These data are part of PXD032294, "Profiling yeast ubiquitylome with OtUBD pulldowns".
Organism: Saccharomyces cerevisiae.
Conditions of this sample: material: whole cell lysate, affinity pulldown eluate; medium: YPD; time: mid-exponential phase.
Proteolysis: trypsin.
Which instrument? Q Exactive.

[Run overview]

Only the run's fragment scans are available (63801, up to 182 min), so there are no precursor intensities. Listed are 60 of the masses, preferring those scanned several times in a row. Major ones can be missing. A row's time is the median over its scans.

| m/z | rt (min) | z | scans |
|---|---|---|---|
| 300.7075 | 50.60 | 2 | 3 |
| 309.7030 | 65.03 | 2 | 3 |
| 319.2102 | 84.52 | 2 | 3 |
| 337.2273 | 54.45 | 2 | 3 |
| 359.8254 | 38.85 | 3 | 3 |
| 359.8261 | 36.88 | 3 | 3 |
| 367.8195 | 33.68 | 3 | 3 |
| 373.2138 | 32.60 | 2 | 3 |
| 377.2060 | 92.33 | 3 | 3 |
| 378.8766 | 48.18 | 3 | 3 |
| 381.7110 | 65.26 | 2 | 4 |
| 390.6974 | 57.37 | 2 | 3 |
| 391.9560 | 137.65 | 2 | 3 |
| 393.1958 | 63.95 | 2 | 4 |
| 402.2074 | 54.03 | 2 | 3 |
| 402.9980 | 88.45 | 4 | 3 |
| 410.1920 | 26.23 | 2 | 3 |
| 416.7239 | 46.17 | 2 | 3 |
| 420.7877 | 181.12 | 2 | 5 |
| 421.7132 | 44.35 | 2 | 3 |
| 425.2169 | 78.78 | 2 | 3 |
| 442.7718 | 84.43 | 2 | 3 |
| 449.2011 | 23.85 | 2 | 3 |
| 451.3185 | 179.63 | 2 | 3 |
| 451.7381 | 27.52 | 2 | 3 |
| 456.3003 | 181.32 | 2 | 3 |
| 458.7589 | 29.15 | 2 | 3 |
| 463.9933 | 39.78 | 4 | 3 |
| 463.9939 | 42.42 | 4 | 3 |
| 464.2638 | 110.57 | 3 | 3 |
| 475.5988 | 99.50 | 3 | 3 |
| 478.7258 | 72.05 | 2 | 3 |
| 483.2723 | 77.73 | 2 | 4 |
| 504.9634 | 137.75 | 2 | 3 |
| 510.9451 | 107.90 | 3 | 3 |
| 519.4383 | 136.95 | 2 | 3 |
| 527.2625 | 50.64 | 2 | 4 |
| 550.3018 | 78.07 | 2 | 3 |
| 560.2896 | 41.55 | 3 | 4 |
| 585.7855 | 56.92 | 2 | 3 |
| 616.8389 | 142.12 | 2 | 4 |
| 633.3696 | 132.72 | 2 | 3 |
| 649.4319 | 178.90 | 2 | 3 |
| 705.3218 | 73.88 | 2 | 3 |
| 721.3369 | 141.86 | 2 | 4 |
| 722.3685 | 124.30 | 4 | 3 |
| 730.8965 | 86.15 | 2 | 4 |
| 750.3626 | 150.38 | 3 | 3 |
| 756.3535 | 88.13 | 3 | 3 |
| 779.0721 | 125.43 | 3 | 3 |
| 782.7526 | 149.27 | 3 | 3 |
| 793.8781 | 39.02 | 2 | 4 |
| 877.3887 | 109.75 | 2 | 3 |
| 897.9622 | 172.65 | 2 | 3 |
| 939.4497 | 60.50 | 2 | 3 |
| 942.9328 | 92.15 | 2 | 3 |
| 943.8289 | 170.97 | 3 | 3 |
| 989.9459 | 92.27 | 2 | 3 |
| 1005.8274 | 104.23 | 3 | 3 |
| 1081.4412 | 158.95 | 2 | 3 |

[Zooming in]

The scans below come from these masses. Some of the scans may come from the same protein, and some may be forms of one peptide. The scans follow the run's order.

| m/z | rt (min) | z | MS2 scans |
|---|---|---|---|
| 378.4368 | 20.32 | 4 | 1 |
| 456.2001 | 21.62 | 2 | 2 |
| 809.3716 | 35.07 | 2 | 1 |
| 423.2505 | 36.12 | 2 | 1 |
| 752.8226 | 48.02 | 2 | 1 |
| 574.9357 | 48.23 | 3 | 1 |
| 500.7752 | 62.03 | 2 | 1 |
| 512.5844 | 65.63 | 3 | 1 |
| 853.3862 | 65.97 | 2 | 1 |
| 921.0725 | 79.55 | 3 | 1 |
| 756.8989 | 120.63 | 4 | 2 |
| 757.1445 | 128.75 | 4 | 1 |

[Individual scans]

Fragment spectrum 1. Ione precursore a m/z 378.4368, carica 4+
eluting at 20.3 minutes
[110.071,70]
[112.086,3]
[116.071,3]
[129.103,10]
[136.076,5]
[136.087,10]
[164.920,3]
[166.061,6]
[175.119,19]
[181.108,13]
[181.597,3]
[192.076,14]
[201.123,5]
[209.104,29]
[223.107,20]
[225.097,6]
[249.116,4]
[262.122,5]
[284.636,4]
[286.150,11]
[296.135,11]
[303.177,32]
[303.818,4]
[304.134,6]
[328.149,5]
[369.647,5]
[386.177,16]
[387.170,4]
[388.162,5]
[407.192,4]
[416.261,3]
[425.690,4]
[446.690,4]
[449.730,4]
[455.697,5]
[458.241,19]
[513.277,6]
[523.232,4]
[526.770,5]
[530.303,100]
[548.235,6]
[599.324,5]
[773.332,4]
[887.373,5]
ID: AHSYHNRN[+0.9840]GGLQR
Match probability: 95%
Competing matches: AHSYHN[+0.9840]RNGGLQR (prob. 5%)
The peaks do not settle the modification site.
Source protein: Protein PAL1 (PAL1, Q05518)
Ions assigned (first sequence):
175.119 → y1+
303.177 → y2+
416.261 → y3+
530.303 → y5+
458.241 → y8++
526.770 → y9++
209.104 → b2+
296.135 → b3+
548.235 → b10++
286.150 → y2-NH3+
513.277 → y5-NH3+
449.730 → y8-NH3++
181.108 → a2+
225.097 → HS internal
386.177 → NRN[+0.9840] internal
388.162 → HSY internal
110.071 → H immonium
112.086 → R-NH3 immonium
136.076 → Y immonium

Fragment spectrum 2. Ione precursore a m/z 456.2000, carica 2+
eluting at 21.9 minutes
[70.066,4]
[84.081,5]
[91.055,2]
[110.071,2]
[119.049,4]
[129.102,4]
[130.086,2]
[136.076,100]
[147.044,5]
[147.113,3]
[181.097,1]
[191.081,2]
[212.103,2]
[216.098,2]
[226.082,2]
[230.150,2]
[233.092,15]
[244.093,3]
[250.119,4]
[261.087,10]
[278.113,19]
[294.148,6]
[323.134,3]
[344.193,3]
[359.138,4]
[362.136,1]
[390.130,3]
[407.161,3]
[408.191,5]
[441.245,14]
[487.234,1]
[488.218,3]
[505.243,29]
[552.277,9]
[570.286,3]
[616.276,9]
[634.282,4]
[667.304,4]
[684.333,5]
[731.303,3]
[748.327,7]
ID: YNEPNM[+15.9949]K
Match probability: 99%
Source protein: Protein PAL1 (PAL1, Q05518)
Ions assigned:
147.113 → y1+
294.148 → y2+
408.191 → y3+
505.243 → y4+
634.282 → y5+
748.327 → y6+
278.113 → b2+
129.102 → y1-H2O+
130.086 → y1-NH3+
230.150 → y2-CH4SO+
344.193 → y3-CH4SO+
441.245 → y4-CH4SO+
487.234 → y4-H2O+
488.218 → y4-NH3+
570.286 → y5-CH4SO+
616.276 → y5-H2O+
684.333 → y6-CH4SO+
731.303 → y6-NH3+
261.087 → b2-NH3+
390.130 → b3-NH3+
250.119 → a2+
212.103 → PN internal
216.098 → NE-CO internal
226.082 → NE-H2O internal
244.093 → NE internal
359.138 → PNM[+15.9949] internal
70.066 → P immonium
84.081 → K-NH3 immonium
136.076 → Y immonium

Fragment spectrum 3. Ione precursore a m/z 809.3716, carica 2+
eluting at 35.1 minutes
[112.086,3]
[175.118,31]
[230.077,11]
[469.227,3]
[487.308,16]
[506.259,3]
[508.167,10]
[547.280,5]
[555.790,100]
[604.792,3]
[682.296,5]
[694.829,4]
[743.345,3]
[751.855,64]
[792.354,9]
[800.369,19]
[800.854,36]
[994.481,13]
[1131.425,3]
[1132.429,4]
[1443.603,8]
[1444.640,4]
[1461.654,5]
ID: DNYDVGHSNEGVRR
Match probability: 90%
Source protein: Protein PAL1 (PAL1, Q05518)
Ions assigned:
175.118 → y1+
487.308 → y4+
506.259 → y9++
555.790 → y10++
694.829 → y12++
751.855 → y13++
230.077 → b2+
508.167 → b4+
1131.425 → b10+
1443.603 → b13+
469.227 → y8-NH3++
994.481 → y9-NH3+
547.280 → y10-NH3++
604.792 → y11-NH3++
743.345 → y13-NH3++
800.369 → parent-H2O++
800.854 → parent-NH3++
112.086 → R-NH3 immonium
1132.429 → b10+ M+1

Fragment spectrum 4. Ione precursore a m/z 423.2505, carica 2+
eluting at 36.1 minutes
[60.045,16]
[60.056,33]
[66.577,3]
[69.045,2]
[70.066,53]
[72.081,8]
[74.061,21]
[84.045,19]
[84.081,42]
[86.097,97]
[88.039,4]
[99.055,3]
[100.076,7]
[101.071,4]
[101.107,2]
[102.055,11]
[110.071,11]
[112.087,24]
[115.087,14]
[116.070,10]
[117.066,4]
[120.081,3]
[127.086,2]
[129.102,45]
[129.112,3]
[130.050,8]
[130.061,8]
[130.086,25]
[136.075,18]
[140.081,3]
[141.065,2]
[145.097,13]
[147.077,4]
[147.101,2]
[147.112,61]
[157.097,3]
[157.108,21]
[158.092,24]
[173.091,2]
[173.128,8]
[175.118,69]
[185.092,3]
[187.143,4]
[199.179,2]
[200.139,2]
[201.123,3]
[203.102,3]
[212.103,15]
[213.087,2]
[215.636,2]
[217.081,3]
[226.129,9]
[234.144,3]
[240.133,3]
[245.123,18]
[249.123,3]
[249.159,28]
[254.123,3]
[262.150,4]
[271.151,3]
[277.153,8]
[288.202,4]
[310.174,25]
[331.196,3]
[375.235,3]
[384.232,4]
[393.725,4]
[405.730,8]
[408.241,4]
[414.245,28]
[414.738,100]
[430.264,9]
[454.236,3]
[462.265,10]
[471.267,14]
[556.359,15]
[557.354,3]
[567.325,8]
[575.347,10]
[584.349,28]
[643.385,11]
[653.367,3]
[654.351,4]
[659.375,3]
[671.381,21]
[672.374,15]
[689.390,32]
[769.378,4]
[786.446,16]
ID: RNLSLSR
Match probability: 99%
Source protein: Protein PAL1 (PAL1, Q05518)
Ions assigned:
175.118 → y1+
262.150 → y2+
375.235 → y3+
462.265 → y4+
575.347 → y5+
689.390 → y6+
271.151 → b2+
384.232 → b3+
471.267 → b4+
584.349 → b5+
671.381 → b6+
157.108 → y1-H2O+
158.092 → y1-NH3+
245.123 → y2-NH3+
672.374 → y6-NH3+
254.123 → b2-NH3+
454.236 → b4-NH3+
567.325 → b5-NH3+
653.367 → b6-H2O+
654.351 → b6-NH3+
129.112 → a1+
643.385 → a6+
414.245 → parent-H2O++
414.738 → parent-NH3++
173.128 → LS-CO internal
201.123 → LS internal
60.045 → S immonium
86.097 → L/I immonium
112.087 → R-NH3 immonium

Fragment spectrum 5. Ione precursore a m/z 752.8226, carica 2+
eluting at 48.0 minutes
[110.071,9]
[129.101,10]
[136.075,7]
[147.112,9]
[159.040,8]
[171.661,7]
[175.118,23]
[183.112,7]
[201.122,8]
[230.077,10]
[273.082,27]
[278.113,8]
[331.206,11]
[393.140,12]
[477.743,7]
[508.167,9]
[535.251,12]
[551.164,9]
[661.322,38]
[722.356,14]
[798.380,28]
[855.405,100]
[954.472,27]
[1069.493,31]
ID: [+43.0058]-DNYDVGHSNEGVR
Match probability: 85%
Competing matches: another sequence or form (prob. 15%)
Source protein: Protein PAL1 (PAL1, Q05518)
Ions assigned:
175.118 → y1+
331.206 → y3+
661.322 → y6+
798.380 → y7+
855.405 → y8+
954.472 → y9+
477.743 → y9++
1069.493 → y10+
535.251 → y10++
159.040 → b1+
273.082 → b2+
551.164 → b4+
278.113 → NY internal
393.140 → NYD internal
110.071 → H immonium
136.075 → Y immonium

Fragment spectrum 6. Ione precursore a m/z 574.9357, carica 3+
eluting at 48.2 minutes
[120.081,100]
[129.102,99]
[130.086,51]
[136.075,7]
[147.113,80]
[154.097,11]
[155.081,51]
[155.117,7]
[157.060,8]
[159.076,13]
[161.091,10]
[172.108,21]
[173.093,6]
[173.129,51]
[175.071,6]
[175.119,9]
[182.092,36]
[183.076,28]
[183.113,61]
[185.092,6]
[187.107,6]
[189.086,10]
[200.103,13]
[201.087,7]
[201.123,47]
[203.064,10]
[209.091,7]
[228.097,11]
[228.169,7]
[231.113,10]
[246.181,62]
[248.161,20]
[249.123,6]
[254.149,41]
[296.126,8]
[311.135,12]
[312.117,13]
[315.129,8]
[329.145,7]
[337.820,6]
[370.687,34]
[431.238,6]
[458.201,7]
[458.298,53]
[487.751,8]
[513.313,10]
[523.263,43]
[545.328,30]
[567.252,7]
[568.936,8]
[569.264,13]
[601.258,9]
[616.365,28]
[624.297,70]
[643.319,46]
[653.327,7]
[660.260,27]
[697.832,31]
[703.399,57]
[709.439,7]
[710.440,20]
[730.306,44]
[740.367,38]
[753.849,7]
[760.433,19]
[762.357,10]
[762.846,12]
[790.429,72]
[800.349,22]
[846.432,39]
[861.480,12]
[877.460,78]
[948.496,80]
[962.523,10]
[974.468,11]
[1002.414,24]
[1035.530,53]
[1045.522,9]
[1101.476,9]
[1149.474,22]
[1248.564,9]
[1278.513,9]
ID: QAEFSDAQGEREEVK
Match probability: 99%
Source protein: Phosphate metabolism protein 6 (PHM6, Q05637)
Ions assigned:
147.113 → y1+
246.181 → y2+
846.432 → y7+
487.751 → y8++
1045.522 → y9+
523.263 → y9++
624.297 → y11++
697.832 → y12++
762.357 → y13++
200.103 → b2+
329.145 → b3+
129.102 → y1-H2O+
130.086 → y1-NH3+
228.169 → y2-H2O+
182.092 → b2-H2O+
183.076 → b2-NH3+
311.135 → b3-H2O+
312.117 → b3-NH3+
458.201 → b4-H2O+
660.260 → b6-H2O+
730.306 → b13-H2O++
172.108 → a2+
568.936 → parent-H2O+++
569.264 → parent-NH3+++
315.129 → DAQ internal
120.081 → F immonium
Likely co-fragmented peptide: LSASSSASPITK, charge 2, m/z 574.81; its peaks: b2+ 201.123, y2+ 248.161, y4+ 458.298, y5+ 545.328, y6+ 616.365, y7+ 703.399, y8+ 790.429, y9+ 877.460, y10+ 948.496, y11+ 1035.530

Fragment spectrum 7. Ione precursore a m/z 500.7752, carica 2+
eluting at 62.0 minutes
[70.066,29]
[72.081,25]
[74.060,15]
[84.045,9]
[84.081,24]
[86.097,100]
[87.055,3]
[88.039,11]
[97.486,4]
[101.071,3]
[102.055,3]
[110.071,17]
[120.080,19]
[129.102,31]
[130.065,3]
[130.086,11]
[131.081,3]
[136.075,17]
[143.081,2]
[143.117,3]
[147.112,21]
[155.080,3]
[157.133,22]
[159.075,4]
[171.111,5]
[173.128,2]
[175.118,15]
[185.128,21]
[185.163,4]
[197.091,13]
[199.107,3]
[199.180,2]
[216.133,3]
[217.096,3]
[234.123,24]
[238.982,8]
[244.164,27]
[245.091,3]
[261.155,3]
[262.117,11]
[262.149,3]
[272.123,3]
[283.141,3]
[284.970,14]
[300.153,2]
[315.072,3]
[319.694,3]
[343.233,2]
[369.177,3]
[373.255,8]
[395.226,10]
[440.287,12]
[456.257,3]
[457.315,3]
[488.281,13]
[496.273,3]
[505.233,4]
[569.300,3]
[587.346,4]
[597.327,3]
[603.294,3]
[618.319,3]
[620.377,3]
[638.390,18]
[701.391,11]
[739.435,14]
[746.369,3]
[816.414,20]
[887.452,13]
ID: LADNVDVVR
Match probability: 99%
Source protein: Anaphase-promoting complex subunit CDC16 (CDC16, P09798)
Ions assigned:
175.118 → y1+
373.255 → y3+
488.281 → y4+
587.346 → y5+
701.391 → y6+
816.414 → y7+
887.452 → y8+
185.128 → b2+
300.153 → b3+
157.133 → a2+
72.081 → V immonium
86.097 → L/I immonium
87.055 → N immonium
88.039 → D immonium

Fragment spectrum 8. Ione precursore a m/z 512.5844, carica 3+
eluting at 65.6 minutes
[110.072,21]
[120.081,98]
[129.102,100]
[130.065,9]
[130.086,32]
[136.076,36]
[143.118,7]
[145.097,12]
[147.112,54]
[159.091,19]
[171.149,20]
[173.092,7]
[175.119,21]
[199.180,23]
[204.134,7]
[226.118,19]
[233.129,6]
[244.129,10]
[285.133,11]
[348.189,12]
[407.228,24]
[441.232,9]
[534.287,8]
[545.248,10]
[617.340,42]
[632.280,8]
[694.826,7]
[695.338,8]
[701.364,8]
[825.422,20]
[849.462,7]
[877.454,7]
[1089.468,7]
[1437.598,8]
ID: FHRPYWDSVSNK
Match probability: 99%
Source protein: Calcium/calmodulin-dependent protein kinase I (CMK1, P27466)
Ions assigned:
147.112 → y1+
348.189 → y3+
534.287 → y5+
694.826 → y11++
285.133 → b2+
441.232 → b3+
701.364 → b5+
545.248 → b8++
129.102 → y1-H2O+
130.086 → y1-NH3+
244.129 → y2-NH3+
632.280 → y6-NH3+
110.072 → H immonium
120.081 → F immonium
136.076 → Y immonium
159.091 → W immonium

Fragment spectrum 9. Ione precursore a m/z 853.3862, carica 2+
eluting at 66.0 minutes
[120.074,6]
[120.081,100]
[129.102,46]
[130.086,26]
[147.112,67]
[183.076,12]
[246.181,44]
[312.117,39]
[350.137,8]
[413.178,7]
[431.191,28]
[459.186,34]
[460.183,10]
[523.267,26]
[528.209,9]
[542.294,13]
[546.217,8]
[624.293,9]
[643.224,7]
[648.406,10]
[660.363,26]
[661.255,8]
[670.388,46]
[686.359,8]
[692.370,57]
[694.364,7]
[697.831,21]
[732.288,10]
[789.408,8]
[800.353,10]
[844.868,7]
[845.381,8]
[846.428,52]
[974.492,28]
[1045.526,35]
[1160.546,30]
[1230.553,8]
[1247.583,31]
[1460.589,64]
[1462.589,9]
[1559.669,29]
Relative to scan 6, this peptide measures about 17.03 Da lighter. The peaks in common include that scan's y1+, y2+, y7+, y9+, y9++, y11++ and y12++. Moved by the same mass: that scan's b2+ to 183.076, b3+ to 312.117.
ID: [-17.0265]-QAEFSDAQGEREEVK
Match probability: 99%
Source protein: Phosphate metabolism protein 6 (PHM6, Q05637)
Ions assigned:
147.112 → y1+
246.181 → y2+
660.363 → y5+
789.408 → y6+
846.428 → y7+
974.492 → y8+
1045.526 → y9+
523.267 → y9++
1160.546 → y10+
1247.583 → y11+
624.293 → y11++
697.831 → y12++
183.076 → b2+
312.117 → b3+
459.186 → b4+
546.217 → b5+
661.255 → b6+
732.288 → b7+
1460.589 → b13+
1559.669 → b14+
129.102 → y1-H2O+
130.086 → y1-NH3+
1230.553 → y11-NH3+
528.209 → b5-H2O+
643.224 → b6-H2O+
431.191 → a4+
844.868 → parent-NH3++
350.137 → FSD internal
120.081 → F immonium

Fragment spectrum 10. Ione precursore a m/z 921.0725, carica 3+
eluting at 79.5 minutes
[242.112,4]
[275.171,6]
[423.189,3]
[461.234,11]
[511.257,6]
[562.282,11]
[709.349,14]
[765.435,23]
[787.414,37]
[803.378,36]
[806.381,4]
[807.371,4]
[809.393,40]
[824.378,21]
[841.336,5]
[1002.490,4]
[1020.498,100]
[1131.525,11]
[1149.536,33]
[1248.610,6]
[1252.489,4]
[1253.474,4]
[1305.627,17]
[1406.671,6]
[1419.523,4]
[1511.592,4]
ID: SSSSDM[+15.9949]HSTGTTGTTGVEPVDFTGEGAK selected as M+2
Match probability: 90%
Source protein: Polyamine transporter 1 (TPO1, Q07824)
Ions assigned:
275.171 → y3+
461.234 → y5+
562.282 → y6+
709.349 → y7+
824.378 → y8+
1020.498 → y10+
1149.536 → y11+
1248.610 → y12+
1305.627 → y13+
1406.671 → y14+
1511.592 → b16+
1002.490 → y10-H2O+
1131.525 → y11-H2O+

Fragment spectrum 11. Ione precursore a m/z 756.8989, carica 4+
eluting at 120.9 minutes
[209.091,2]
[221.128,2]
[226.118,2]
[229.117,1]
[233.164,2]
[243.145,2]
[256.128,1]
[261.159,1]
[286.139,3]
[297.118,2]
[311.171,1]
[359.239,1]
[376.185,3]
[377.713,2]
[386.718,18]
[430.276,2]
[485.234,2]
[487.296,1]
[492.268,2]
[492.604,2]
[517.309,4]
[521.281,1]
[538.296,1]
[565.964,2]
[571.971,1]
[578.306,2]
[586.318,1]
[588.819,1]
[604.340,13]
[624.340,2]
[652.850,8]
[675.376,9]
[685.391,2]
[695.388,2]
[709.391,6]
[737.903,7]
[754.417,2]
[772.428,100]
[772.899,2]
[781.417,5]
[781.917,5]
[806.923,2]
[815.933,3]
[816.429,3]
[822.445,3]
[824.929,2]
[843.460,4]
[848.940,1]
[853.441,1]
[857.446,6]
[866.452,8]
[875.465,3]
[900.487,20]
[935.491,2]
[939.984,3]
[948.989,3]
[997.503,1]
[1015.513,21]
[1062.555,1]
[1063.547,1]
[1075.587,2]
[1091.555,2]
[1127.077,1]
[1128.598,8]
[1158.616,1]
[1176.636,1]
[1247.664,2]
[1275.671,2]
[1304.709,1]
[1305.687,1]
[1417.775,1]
ID: NKTELVHGPVTAGLGSSTFLDGAPASSAAIR
Match probability: 99%
Source protein: Protein PAL1 (PAL1, Q05518)
Ions assigned:
359.239 → y3+
430.276 → y4+
517.309 → y5+
604.340 → y6+
675.376 → y7+
772.428 → y8+
386.718 → y8++
843.460 → y9+
900.487 → y10+
1015.513 → y11+
1128.598 → y12+
1275.671 → y13+
243.145 → b2+
586.318 → b5+
685.391 → b6+
822.445 → b7+
1075.587 → b10+
538.296 → b10++
1176.636 → b11+
588.819 → b11++
1247.664 → b12+
624.340 → b12++
652.850 → b13++
1417.775 → b14+
709.391 → b14++
737.903 → b15++
492.268 → b15+++
781.417 → b16++
521.281 → b16+++
824.929 → b17++
875.465 → b18++
948.989 → b19++
1091.555 → b22++
1127.077 → b23++
754.417 → y8-H2O+
377.713 → y8-H2O++
997.503 → y11-H2O+
226.118 → b2-NH3+
1158.616 → b11-H2O+
772.899 → b16-NH3++
815.933 → b17-H2O++
866.452 → b18-H2O++
939.984 → b19-H2O++
229.117 → LD internal
233.164 → FL-CO internal
256.128 → PAS internal
261.159 → FL internal
286.139 → LDG internal
376.185 → FLD internal
485.234 → PASSAA internal
492.604 → b15+++ M+1
781.917 → b16++ M+1
816.429 → b17-H2O++ M+1

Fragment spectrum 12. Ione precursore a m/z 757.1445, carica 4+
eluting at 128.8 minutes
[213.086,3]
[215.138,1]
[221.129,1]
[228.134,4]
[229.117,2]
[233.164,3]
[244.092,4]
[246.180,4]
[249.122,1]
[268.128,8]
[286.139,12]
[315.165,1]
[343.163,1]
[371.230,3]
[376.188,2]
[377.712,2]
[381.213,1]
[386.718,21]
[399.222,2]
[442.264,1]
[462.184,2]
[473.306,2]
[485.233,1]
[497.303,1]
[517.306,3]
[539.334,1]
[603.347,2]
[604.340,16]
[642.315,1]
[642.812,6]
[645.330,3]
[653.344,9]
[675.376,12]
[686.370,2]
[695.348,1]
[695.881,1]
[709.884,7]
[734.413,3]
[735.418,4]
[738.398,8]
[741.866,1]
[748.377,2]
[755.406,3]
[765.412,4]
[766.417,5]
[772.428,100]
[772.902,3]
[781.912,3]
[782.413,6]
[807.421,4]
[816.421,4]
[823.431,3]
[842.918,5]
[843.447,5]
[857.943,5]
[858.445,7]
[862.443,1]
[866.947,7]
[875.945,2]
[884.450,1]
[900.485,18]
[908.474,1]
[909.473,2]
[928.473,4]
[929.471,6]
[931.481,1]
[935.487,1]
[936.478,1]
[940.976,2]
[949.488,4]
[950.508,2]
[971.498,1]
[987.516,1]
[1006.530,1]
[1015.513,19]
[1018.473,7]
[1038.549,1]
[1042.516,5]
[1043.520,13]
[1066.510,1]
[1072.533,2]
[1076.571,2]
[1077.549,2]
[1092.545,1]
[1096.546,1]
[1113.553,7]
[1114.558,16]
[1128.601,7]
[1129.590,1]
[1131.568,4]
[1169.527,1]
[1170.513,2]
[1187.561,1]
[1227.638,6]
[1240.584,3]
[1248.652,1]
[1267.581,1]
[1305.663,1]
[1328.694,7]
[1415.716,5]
Against scan 11, the neutral mass is about 0.98 Da heavier. Shared peaks include that scan's y5+, y6+, y7+, y8+, y8++, y10+, y11+ and y12+. Moved by the same mass, divided by the ion's charge: that scan's b6+ to 686.370, b7+ to 823.431, b10+ to 1076.571, b12+ to 1248.652, b13++ to 653.344.
ID: N[+0.9840]KTELVHGPVTAGLGSSTFLDGAPASSAAIR
Match probability: 95%
Source protein: Protein PAL1 (PAL1, Q05518)
Ions assigned:
517.306 → y5+
604.340 → y6+
675.376 → y7+
772.428 → y8+
386.718 → y8++
900.485 → y10+
1015.513 → y11+
1128.601 → y12+
686.370 → b6+
823.431 → b7+
1076.571 → b10+
1248.652 → b12+
1305.663 → b13+
653.344 → b13++
709.884 → b14++
738.398 → b15++
781.912 → b16++
875.945 → b18++
949.488 → b19++
755.406 → y8-NH3+
377.712 → y8-H2O++
862.443 → b8-H2O+
772.902 → b16-H2O++
816.421 → b17-H2O++
866.947 → b18-H2O++
940.976 → b19-NH3++
221.129 → TF-CO internal
228.134 → GLG internal
229.117 → LD internal
244.092 → DGA internal
249.122 → TF internal
286.139 → LDG internal
315.165 → GLGS internal
343.163 → PASS internal
376.188 → FLD internal
485.233 → PASSAA internal
782.413 → b16++ M+1

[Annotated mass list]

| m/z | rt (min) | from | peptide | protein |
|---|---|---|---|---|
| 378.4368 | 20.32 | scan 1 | AHSYHNRN[+0.9840]GGLQR (site uncertain) | PAL1 |
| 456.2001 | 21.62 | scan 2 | YNEPNM[+15.9949]K | PAL1 |
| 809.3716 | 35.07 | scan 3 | DNYDVGHSNEGVRR | PAL1 |
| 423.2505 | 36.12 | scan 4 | RNLSLSR | PAL1 |
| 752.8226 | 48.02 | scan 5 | [+43.0058]-DNYDVGHSNEGVR | PAL1 |
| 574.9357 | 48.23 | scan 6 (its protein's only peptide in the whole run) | QAEFSDAQGEREEVK | PHM6 (rests on one peptide) |
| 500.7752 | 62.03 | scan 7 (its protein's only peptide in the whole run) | LADNVDVVR | CDC16 (rests on one peptide) |
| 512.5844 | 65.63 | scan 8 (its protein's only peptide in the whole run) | FHRPYWDSVSNK | CMK1 (rests on one peptide) |
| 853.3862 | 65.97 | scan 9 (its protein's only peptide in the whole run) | [-17.0265]-QAEFSDAQGEREEVK | PHM6 (rests on one peptide) |
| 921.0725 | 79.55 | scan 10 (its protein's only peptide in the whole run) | SSSSDM[+15.9949]HSTGTTGTTGVEPVDFTGEGAK selected as M+2 | TPO1 (rests on one peptide) |
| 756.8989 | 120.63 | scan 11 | NKTELVHGPVTAGLGSSTFLDGAPASSAAIR | PAL1 |
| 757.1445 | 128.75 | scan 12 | N[+0.9840]KTELVHGPVTAGLGSSTFLDGAPASSAAIR | PAL1 |

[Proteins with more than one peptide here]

- Scans 1, 2, 3, 4, 5, 11 and 12: 6 peptides of Protein PAL1 (PAL1, Q05518). These scans cover residues 341-371, 376-388, 413-433 and 471-477 of its 499 residues.